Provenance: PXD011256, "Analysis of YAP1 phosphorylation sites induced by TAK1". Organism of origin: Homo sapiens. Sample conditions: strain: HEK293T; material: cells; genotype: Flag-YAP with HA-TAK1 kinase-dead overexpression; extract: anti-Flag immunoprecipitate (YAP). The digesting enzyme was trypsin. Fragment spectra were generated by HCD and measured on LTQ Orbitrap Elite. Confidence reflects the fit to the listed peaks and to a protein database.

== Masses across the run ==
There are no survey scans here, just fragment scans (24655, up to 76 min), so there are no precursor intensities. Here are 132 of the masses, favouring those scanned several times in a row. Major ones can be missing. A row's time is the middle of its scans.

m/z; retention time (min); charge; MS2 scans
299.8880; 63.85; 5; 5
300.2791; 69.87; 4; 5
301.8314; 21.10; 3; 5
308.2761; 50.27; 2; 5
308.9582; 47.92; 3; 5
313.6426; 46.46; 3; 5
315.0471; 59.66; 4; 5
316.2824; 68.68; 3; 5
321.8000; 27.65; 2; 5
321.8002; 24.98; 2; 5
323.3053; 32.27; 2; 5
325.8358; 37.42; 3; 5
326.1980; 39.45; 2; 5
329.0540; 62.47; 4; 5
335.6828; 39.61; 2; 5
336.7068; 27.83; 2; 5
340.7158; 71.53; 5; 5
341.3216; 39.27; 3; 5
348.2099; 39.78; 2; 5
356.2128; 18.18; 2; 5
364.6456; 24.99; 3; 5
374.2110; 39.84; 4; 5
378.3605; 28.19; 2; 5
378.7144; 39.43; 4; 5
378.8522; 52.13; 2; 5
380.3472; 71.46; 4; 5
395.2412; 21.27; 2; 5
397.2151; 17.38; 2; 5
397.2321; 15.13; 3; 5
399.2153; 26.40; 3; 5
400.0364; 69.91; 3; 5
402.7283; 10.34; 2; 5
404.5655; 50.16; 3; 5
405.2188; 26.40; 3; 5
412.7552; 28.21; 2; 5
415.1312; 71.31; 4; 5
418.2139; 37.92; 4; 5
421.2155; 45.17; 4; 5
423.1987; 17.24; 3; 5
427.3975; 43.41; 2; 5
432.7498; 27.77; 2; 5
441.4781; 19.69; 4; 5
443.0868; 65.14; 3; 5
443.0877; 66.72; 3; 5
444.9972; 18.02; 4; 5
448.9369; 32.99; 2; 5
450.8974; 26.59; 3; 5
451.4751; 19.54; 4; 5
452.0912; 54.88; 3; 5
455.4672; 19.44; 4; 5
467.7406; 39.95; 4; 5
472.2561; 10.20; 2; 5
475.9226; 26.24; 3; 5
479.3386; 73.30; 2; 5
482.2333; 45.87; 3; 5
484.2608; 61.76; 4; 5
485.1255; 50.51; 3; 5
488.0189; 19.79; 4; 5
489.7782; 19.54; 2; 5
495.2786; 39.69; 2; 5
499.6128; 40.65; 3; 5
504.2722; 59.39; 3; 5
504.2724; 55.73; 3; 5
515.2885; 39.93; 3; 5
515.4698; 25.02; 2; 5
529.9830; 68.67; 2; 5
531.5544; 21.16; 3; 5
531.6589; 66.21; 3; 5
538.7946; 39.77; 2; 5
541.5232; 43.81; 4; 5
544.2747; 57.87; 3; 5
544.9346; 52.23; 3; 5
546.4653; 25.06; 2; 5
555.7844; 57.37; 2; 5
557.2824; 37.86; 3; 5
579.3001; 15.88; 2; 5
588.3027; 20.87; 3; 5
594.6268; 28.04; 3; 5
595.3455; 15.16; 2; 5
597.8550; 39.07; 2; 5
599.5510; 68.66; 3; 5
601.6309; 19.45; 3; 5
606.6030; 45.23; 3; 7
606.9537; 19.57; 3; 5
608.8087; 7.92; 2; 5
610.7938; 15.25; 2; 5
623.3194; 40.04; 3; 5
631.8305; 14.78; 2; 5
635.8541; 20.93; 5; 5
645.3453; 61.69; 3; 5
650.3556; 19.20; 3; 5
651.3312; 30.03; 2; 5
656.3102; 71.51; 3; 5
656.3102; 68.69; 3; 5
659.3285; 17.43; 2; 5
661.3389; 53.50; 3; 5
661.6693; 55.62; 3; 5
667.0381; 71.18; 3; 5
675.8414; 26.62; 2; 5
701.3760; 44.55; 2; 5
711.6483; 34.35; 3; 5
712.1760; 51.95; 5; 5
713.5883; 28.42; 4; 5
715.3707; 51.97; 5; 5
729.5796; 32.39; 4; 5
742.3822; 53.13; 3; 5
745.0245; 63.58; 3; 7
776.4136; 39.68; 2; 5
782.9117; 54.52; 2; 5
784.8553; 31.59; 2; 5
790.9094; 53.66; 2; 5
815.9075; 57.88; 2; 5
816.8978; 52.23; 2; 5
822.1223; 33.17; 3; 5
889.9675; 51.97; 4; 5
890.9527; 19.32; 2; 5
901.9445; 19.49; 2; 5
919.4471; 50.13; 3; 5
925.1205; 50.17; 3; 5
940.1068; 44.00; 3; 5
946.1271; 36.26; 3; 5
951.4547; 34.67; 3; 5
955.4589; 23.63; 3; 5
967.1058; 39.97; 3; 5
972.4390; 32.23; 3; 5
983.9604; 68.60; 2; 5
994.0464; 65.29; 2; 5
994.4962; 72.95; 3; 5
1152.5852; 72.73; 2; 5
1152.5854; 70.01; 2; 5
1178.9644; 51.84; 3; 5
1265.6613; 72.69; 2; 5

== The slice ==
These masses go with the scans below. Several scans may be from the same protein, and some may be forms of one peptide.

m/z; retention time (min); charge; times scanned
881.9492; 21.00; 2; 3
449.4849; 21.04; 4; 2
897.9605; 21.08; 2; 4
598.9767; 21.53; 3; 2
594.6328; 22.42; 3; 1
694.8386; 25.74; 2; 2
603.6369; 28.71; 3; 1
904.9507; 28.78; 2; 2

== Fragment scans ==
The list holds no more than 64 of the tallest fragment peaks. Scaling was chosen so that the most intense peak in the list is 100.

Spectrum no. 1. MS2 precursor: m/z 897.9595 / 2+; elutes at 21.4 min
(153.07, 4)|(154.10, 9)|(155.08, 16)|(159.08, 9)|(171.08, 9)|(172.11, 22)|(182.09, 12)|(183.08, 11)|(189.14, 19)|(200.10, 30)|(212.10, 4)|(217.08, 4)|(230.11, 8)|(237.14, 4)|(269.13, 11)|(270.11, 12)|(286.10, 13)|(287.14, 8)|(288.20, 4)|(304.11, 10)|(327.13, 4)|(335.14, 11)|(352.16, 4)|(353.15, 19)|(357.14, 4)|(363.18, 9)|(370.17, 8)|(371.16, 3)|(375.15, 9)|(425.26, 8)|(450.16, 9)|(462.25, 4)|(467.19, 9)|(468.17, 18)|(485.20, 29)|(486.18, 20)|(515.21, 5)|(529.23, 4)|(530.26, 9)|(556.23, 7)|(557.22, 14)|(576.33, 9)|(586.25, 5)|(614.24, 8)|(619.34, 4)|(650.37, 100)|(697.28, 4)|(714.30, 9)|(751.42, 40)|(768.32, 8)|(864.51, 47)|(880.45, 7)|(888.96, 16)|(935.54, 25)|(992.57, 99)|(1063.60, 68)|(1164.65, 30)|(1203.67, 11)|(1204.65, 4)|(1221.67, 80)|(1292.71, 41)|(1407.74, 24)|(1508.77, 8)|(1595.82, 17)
Peptide candidates:
  QASTDAGTAGALTPQHVR(me) [0.90]
Peak annotations: 159.08 [int AS]; 172.11 [a2]; 182.09 [b2-H2O]; 183.08 [b2-NH3]; 189.14 [y1]; 200.10 [b2]; 212.10 [int AGT-H2O]; 217.08 [int TD]; 230.11 [int AGT]; 237.14 [int HV]; 269.13 [b3-H2O]; 270.11 [b3-NH3]; 286.10 [int STD-H2O]; 287.14 [b3]; 288.20 [y2]; 304.11 [int STD]; 363.18 [int PQH]; 370.17 [b4-H2O]; 371.16 [b4-NH3]; 375.15 [int ASTD]; 425.26 [y3]; 462.25 [int PQHV]; 485.20 [b5-H2O]; 486.18 [b5-NH3]; 556.23 [b6-H2O]; 557.22 [b6-NH3]; 614.24 [b7-NH3]; 650.37 [y5]; 714.30 [b8-H2O]; 751.42 [y6]; 864.51 [y7]; 888.96 [parent-H2O 2+]; 935.54 [y8]; 992.57 [y9]; 1063.60 [y10]; 1164.65 [y11]; 1203.67 [y12-H2O]; 1204.65 [y12-NH3]; 1221.67 [y12]; 1292.71 [y13]; 1407.74 [y14]; 1508.77 [y15]; 1595.82 [y16]

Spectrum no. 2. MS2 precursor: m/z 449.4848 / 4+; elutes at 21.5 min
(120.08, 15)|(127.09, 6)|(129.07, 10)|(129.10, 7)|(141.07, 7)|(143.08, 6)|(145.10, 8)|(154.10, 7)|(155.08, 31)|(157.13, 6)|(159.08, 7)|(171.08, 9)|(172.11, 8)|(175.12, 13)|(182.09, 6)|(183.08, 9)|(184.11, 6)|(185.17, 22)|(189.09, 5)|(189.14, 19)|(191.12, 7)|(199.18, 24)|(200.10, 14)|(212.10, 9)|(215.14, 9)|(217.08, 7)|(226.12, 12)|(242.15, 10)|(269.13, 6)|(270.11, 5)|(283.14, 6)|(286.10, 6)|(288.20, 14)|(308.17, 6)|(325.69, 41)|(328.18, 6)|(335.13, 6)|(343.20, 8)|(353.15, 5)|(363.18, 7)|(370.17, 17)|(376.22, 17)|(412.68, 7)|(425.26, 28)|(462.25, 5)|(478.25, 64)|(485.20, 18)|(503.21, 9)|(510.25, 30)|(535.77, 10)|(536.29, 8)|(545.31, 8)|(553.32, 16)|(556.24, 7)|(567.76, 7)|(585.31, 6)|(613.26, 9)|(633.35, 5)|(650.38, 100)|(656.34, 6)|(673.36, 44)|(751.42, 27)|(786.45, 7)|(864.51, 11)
Same neutral mass as scan 1, in a different charge state and at about the same time. The peaks in common include that scan's b2, y1, y2, y3, y5, y6 and y7.
Peptide candidates:
  QASTDAGTAGALTPQHVR(me) [0.90]
Peak annotations: 129.07 [int AG]; 141.07 [int AS-H2O]; 159.08 [int AS]; 171.08 [int ST-H2O]; 172.11 [a2]; 182.09 [b2-H2O]; 183.08 [b2-NH3]; 189.09 [int ST]; 189.14 [y1]; 200.10 [b2]; 215.14 [int LT]; 217.08 [int TD]; 226.12 [int PQ]; 242.15 [int GAL]; 269.13 [b3-H2O]; 270.11 [b3-NH3]; 288.20 [y2]; 325.69 [y5 2+]; 343.20 [int GALT]; 363.18 [int PQH]; 370.17 [b4-H2O]; 376.22 [y6 2+]; 425.26 [y3]; 462.25 [int PQHV]; 485.20 [b5-H2O]; 503.21 [b5]; 536.29 [y4-NH3]; 553.32 [y4]; 556.24 [b6-H2O]; 613.26 [b7-H2O]; 633.35 [y5-NH3]; 650.38 [y5]; 751.42 [y6]; 864.51 [y7]

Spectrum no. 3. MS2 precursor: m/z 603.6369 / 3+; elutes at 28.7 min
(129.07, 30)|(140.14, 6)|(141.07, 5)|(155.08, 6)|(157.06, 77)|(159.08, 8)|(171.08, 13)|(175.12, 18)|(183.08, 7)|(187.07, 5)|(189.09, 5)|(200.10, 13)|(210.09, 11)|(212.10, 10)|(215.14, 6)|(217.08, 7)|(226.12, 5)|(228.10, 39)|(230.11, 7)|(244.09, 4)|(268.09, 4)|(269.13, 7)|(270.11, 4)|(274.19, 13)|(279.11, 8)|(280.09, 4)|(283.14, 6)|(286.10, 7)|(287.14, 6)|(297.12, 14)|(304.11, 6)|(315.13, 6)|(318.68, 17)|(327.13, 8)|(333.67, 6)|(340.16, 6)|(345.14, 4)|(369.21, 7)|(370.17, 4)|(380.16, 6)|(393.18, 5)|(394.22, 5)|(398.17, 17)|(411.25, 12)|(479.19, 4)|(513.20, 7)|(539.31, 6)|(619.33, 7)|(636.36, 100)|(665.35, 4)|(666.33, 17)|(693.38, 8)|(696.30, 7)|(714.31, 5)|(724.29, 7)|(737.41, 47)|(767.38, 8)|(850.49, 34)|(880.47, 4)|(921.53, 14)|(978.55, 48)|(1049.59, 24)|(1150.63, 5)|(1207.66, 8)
Peptide candidates:
  (fo)-QASTDAGTAGALTPQHVR [0.85]
Peak annotations: 129.07 [a1]; 141.07 [int AS-H2O]; 157.06 [b1]; 159.08 [int AS]; 171.08 [int ST-H2O]; 175.12 [y1]; 187.07 [int DA]; 189.09 [int ST]; 200.10 [a2]; 210.09 [b2-H2O]; 212.10 [int AGT-H2O]; 215.14 [int LT]; 217.08 [int TD]; 226.12 [int PQ]; 228.10 [b2]; 230.11 [int AGT]; 244.09 [int DAG]; 274.19 [y2]; 286.10 [int STD-H2O]; 287.14 [a3]; 297.12 [b3-H2O]; 304.11 [int STD]; 315.13 [b3]; 318.68 [y5 2+]; 345.14 [int TDAG]; 369.21 [y6 2+]; 394.22 [y3-NH3]; 398.17 [b4-H2O]; 411.25 [y3]; 513.20 [b5-H2O]; 539.31 [y4]; 619.33 [y5-NH3]; 636.36 [y5]; 737.41 [y6]; 850.49 [y7]; 921.53 [y8]; 978.55 [y9]; 1049.59 [y10]; 1150.63 [y11]; 1207.66 [y12]

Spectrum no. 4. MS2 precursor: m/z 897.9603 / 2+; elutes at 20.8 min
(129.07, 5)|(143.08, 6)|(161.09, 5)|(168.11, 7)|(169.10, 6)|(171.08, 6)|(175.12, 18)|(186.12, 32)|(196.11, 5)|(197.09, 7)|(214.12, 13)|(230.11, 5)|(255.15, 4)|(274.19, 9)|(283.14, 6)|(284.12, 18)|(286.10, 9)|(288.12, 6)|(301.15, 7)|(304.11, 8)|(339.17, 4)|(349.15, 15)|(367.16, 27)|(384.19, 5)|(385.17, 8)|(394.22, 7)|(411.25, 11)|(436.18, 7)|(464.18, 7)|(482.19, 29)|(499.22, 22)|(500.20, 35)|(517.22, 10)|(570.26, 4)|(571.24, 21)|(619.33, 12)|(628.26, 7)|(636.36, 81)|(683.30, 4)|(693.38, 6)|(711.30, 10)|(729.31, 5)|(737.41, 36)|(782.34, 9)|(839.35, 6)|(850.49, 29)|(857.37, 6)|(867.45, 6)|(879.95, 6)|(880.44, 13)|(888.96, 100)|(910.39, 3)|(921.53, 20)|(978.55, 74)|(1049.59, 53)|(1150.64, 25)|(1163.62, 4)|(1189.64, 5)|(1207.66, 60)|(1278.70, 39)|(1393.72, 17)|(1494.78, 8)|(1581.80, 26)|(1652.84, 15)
Peptide candidates: none found

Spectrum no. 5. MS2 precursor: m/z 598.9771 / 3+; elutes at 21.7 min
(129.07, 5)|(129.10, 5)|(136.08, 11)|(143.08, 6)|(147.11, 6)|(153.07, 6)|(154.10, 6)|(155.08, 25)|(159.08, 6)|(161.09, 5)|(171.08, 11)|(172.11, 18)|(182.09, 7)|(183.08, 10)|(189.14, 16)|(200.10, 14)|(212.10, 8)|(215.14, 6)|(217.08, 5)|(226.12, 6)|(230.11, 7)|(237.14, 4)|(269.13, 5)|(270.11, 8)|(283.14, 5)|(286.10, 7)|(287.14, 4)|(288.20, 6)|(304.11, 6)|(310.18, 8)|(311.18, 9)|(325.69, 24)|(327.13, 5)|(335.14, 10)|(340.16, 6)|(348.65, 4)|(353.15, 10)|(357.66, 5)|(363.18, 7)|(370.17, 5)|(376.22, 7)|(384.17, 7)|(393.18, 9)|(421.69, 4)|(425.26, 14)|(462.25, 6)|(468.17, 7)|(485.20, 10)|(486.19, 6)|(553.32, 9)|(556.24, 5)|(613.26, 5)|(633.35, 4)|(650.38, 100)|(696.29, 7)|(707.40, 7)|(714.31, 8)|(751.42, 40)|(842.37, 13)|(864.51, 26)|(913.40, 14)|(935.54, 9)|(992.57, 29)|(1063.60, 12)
The same neutral mass as scan 2, at another charge and at about the same time. Recurring here: that scan's y2, y3, y4, y5, y5 2+, y6, y6 2+ and y7.
Peptide candidates:
  QASTDAGTAGALTPQHVR(me) [0.90]
Peak annotations: 129.07 [int AG]; 159.08 [int AS]; 172.11 [a2]; 182.09 [b2-H2O]; 183.08 [b2-NH3]; 189.14 [y1]; 200.10 [b2]; 212.10 [int AGT-H2O]; 215.14 [int LT]; 217.08 [int TD]; 226.12 [int PQ]; 230.11 [int AGT]; 237.14 [int HV]; 269.13 [b3-H2O]; 270.11 [b3-NH3]; 286.10 [int STD-H2O]; 287.14 [b3]; 288.20 [y2]; 304.11 [int STD]; 325.69 [y5 2+]; 363.18 [int PQH]; 370.17 [b4-H2O]; 376.22 [y6 2+]; 425.26 [y3]; 462.25 [int PQHV]; 485.20 [b5-H2O]; 486.19 [b5-NH3]; 553.32 [y4]; 556.24 [b6-H2O]; 613.26 [b7-H2O]; 633.35 [y5-NH3]; 650.38 [y5]; 714.31 [b8-H2O]; 751.42 [y6]; 842.37 [b10-H2O]; 864.51 [y7]; 913.40 [b11-H2O]; 935.54 [y8]; 992.57 [y9]; 1063.60 [y10]

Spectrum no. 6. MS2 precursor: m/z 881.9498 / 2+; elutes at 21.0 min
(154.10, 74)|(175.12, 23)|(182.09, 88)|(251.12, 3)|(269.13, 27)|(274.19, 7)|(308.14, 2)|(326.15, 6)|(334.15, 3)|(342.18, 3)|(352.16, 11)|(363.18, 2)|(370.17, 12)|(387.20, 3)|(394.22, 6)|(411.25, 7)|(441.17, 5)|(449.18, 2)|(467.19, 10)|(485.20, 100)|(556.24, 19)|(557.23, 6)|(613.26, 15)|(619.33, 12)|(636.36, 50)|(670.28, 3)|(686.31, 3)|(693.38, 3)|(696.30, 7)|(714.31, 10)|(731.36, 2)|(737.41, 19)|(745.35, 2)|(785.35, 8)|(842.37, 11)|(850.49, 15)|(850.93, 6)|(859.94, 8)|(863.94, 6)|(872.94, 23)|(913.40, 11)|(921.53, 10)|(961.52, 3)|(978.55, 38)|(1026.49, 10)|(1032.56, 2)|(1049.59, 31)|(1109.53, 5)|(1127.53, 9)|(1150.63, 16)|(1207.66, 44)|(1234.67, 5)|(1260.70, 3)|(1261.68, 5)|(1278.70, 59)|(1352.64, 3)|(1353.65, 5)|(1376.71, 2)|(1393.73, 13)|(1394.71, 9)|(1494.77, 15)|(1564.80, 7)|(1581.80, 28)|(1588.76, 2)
Peptide candidates:
  QAS(-h2o)TDAGTAGALTPQHVR [0.30]
Peak annotations: 175.12 [y1]; 182.09 [b2-H2O]; 251.12 [b3-H2O]; 269.13 [b3]; 274.19 [y2]; 342.18 [a4]; 352.16 [b4-H2O]; 363.18 [int PQH]; 370.17 [b4]; 394.22 [y3-NH3]; 411.25 [y3]; 467.19 [b5-H2O]; 485.20 [b5]; 556.24 [b6]; 613.26 [b7]; 619.33 [y5-NH3]; 636.36 [y5]; 686.31 [a8]; 696.30 [b8-H2O]; 714.31 [b8]; 737.41 [y6]; 745.35 [b16 2+]; 785.35 [b9]; 842.37 [b10]; 850.49 [y7]; 872.94 [parent-H2O 2+]; 913.40 [b11]; 921.53 [y8]; 961.52 [y9-NH3]; 978.55 [y9]; 1026.49 [b12]; 1032.56 [y10-NH3]; 1049.59 [y10]; 1109.53 [b13-H2O]; 1127.53 [b13]; 1150.63 [y11]; 1207.66 [y12]; 1261.68 [y13-NH3]; 1278.70 [y13]; 1352.64 [b15]; 1393.73 [y14]; 1494.77 [y15]; 1588.76 [b17]

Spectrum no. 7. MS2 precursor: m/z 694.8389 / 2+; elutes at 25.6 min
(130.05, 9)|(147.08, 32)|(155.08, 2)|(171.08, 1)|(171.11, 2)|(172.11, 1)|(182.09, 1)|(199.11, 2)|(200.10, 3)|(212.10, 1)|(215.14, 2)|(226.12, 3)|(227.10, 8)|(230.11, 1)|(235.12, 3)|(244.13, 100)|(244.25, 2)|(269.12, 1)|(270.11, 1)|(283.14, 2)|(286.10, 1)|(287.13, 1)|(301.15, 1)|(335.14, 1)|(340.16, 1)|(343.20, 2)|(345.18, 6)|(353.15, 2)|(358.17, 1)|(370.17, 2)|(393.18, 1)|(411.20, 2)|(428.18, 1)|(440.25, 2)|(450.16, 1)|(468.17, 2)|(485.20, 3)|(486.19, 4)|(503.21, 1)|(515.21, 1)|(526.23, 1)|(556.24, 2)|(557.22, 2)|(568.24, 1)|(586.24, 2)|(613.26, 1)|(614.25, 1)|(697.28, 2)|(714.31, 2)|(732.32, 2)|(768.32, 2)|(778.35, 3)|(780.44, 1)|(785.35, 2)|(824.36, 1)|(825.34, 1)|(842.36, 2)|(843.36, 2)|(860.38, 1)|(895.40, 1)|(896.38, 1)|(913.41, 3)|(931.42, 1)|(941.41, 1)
Against scan 1, the neutral mass is about 406.24 Da lighter. Shared peaks include that scan's b2 and b3. Moved by the same mass: scan 1's y5 to 244.13 (y2 here), y6 to 345.18 (y3 here).
Peptide candidates:
  QASTDAGTAGALTPQ [0.99]
Peak annotations: 130.05 [y1-NH3]; 147.08 [y1]; 171.11 [int TP-CO]; 172.11 [a2]; 182.09 [b2-H2O]; 199.11 [int TP]; 200.10 [b2]; 212.10 [int AGT-H2O]; 215.14 [int LT]; 226.12 [y2-H2O]; 227.10 [y2-NH3]; 230.11 [int AGT]; 244.13 [y2]; 269.12 [b3-H2O]; 270.11 [b3-NH3]; 287.13 [b3]; 301.15 [int AGTA]; 343.20 [int GALT]; 345.18 [y3]; 370.17 [b4-H2O]; 440.25 [y4-H2O]; 485.20 [b5-H2O]; 486.19 [b5-NH3]; 503.21 [b5]; 556.24 [b6-H2O]; 557.22 [b6-NH3]; 613.26 [b7-H2O]; 614.25 [b7-NH3]; 714.31 [b8-H2O]; 732.32 [b8]; 785.35 [b9-H2O]; 842.36 [b10-H2O]; 843.36 [b10-NH3]; 860.38 [b10]; 913.41 [b11-H2O]; 931.42 [b11]

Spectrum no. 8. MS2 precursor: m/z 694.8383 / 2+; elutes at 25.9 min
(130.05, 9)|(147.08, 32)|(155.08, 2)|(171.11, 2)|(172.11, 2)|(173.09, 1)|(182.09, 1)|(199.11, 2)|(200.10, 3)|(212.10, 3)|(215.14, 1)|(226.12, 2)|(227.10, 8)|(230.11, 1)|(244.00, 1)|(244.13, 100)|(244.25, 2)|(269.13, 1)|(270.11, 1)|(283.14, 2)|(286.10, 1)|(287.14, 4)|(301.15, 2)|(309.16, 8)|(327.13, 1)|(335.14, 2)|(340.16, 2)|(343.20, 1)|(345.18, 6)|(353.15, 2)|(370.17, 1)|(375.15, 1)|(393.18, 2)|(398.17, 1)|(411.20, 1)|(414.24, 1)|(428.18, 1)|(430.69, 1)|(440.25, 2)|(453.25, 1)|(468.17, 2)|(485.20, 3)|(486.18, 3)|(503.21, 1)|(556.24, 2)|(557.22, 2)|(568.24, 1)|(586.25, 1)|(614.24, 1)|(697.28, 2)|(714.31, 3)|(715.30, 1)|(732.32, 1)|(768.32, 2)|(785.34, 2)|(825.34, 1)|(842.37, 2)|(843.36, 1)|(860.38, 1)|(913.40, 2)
The same precursor as scan 7 and at about the same time. Shared peaks include that scan's b2, b3, b5, b8, b10, y1, y2 and y3.
Peptide candidates:
  QASTDAGTAGALTPQ [0.99]
Peak annotations: 130.05 [y1-NH3]; 147.08 [y1]; 155.08 [int TA-H2O]; 171.11 [int TP-CO]; 172.11 [a2]; 173.09 [int TA]; 182.09 [b2-H2O]; 199.11 [int TP]; 200.10 [b2]; 212.10 [int AGT-H2O]; 215.14 [int LT]; 226.12 [y2-H2O]; 227.10 [y2-NH3]; 230.11 [int AGT]; 244.13 [y2]; 269.13 [b3-H2O]; 270.11 [b3-NH3]; 287.14 [b3]; 301.15 [int AGTA]; 343.20 [int GALT]; 345.18 [y3]; 370.17 [b4-H2O]; 375.15 [int ASTD]; 440.25 [y4-H2O]; 485.20 [b5-H2O]; 486.18 [b5-NH3]; 503.21 [b5]; 556.24 [b6-H2O]; 557.22 [b6-NH3]; 614.24 [b7-NH3]; 714.31 [b8-H2O]; 732.32 [b8]; 785.34 [b9-H2O]; 842.37 [b10-H2O]; 843.36 [b10-NH3]; 860.38 [b10]; 913.40 [b11-H2O]

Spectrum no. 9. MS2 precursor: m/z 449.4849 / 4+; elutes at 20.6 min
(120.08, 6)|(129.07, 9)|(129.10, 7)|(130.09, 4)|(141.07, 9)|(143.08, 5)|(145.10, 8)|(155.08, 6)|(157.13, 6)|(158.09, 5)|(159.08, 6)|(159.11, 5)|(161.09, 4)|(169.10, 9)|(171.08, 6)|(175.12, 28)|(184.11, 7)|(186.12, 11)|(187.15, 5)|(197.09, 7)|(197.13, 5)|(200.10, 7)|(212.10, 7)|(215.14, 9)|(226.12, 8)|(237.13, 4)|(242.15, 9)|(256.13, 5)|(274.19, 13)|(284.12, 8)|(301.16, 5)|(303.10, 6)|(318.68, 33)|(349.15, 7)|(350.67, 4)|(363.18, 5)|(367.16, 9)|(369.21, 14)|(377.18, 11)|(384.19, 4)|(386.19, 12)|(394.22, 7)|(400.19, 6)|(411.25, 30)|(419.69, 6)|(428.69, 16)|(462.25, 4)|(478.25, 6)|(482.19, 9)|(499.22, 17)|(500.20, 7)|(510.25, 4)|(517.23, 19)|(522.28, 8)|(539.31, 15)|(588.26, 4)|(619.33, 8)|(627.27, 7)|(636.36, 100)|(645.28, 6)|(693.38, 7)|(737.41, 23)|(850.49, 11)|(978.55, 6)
Peptide candidates: unidentified

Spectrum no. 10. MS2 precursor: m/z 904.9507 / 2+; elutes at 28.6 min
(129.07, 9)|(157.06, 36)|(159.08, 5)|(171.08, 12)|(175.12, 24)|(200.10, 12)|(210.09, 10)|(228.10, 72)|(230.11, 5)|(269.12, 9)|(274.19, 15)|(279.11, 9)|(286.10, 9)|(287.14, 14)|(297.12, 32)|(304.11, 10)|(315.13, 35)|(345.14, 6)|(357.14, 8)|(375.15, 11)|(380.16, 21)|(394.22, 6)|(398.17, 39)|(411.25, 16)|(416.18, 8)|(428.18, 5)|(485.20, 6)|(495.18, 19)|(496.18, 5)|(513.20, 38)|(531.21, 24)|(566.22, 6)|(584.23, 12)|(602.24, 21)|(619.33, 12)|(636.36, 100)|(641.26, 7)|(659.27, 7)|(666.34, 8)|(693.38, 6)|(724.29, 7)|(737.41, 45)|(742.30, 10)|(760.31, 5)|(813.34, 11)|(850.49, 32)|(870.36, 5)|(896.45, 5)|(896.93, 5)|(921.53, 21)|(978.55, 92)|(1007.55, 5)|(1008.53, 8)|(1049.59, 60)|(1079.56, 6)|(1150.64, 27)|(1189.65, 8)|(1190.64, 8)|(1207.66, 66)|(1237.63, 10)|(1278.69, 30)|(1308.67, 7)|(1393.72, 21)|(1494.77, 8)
Same neutral mass as scan 3, in a different charge state and at about the same time. Shared peaks include that scan's y5, y6, y7, y8, y9, y10, y11 and y12.
Peptide candidates:
  (fo)-QASTDAGTAGALTPQHVR [0.90]
Peak annotations: 129.07 [a1]; 157.06 [b1]; 159.08 [int AS]; 175.12 [y1]; 200.10 [a2]; 210.09 [b2-H2O]; 228.10 [b2]; 230.11 [int AGT]; 274.19 [y2]; 286.10 [int STD-H2O]; 287.14 [a3]; 297.12 [b3-H2O]; 304.11 [int STD]; 315.13 [b3]; 345.14 [int TDAG]; 375.15 [int ASTD]; 394.22 [y3-NH3]; 398.17 [b4-H2O]; 411.25 [y3]; 416.18 [b4]; 513.20 [b5-H2O]; 531.21 [b5]; 584.23 [b6-H2O]; 602.24 [b6]; 619.33 [y5-NH3]; 636.36 [y5]; 641.26 [b7-H2O]; 659.27 [b7]; 737.41 [y6]; 742.30 [b8-H2O]; 760.31 [b8]; 813.34 [b9-H2O]; 850.49 [y7]; 870.36 [b10-H2O]; 921.53 [y8]; 978.55 [y9]; 1049.59 [y10]; 1150.64 [y11]; 1189.65 [y12-H2O]; 1190.64 [y12-H2O M+1]; 1207.66 [y12]; 1278.69 [y13]; 1393.72 [y14]; 1494.77 [y15]

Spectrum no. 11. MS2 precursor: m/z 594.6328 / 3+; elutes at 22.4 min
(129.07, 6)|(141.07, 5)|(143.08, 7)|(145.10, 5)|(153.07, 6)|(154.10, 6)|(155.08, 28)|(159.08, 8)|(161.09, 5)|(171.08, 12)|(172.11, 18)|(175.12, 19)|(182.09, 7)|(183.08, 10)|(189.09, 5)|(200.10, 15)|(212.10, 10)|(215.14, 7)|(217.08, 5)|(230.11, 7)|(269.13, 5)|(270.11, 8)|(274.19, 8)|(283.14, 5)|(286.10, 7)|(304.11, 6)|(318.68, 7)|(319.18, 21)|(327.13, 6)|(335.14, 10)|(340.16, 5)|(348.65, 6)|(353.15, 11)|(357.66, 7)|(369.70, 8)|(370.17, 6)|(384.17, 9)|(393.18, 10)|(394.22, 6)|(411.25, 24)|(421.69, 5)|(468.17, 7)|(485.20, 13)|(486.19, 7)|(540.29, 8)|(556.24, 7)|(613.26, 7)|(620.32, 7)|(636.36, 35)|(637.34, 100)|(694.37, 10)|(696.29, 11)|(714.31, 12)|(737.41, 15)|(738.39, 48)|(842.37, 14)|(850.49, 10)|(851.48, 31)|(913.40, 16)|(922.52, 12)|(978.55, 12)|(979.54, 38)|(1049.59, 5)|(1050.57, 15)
Compared with scan 1, this peptide measures about 13.03 Da lighter. Shared peaks include scan 1's b2. Moved by the same mass: that scan's y5 to 637.34, y6 to 738.39, y7 to 851.48, y8 to 922.52, y9 to 979.54.
Peptide candidates:
  QASTDAGTAGALTPQ(deam)HVR [0.99]
Peak annotations: 129.07 [int AG]; 141.07 [int AS-H2O]; 159.08 [int AS]; 161.09 [int ST-CO]; 171.08 [int ST-H2O]; 172.11 [a2]; 175.12 [y1]; 182.09 [b2-H2O]; 183.08 [b2-NH3]; 189.09 [int ST]; 200.10 [b2]; 212.10 [int AGT-H2O]; 215.14 [int LT]; 217.08 [int TD]; 230.11 [int AGT]; 269.13 [b3-H2O]; 270.11 [b3-NH3]; 274.19 [y2]; 286.10 [int STD-H2O]; 304.11 [int STD]; 319.18 [y5 2+]; 369.70 [y6 2+]; 394.22 [y3-NH3]; 411.25 [y3]; 485.20 [b5-H2O]; 486.19 [b5-NH3]; 540.29 [y4]; 556.24 [b6-H2O]; 613.26 [b7-H2O]; 620.32 [y5-NH3]; 637.34 [y5]; 714.31 [b8-H2O]; 738.39 [y6]; 842.37 [b10-H2O]; 851.48 [y7]; 913.40 [b11-H2O]; 922.52 [y8]; 979.54 [y9]; 1050.57 [y10]

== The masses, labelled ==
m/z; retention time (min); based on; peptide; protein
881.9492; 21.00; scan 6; QAS(-h2o)TDAGTAGALTPQHVR (only a guess); YAP1, if the peptide is right
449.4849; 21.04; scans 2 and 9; QASTDAGTAGALTPQHVR(me); YAP1
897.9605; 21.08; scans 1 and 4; QASTDAGTAGALTPQHVR(me); YAP1
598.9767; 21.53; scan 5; QASTDAGTAGALTPQHVR(me); YAP1
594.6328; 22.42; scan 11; QASTDAGTAGALTPQ(deam)HVR; YAP1
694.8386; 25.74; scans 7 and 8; QASTDAGTAGALTPQ; YAP1
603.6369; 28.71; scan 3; (fo)-QASTDAGTAGALTPQHVR; YAP1
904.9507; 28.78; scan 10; (fo)-QASTDAGTAGALTPQHVR; YAP1

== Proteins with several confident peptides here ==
- Scans 1, 2, 3, 5, 7, 8, 10 and 11: 2 peptides of Transcriptional coactivator YAP1 (YAP1, P46937). These scans cover residues 107-124 of its 504 residues. Scan 6 may belong here too.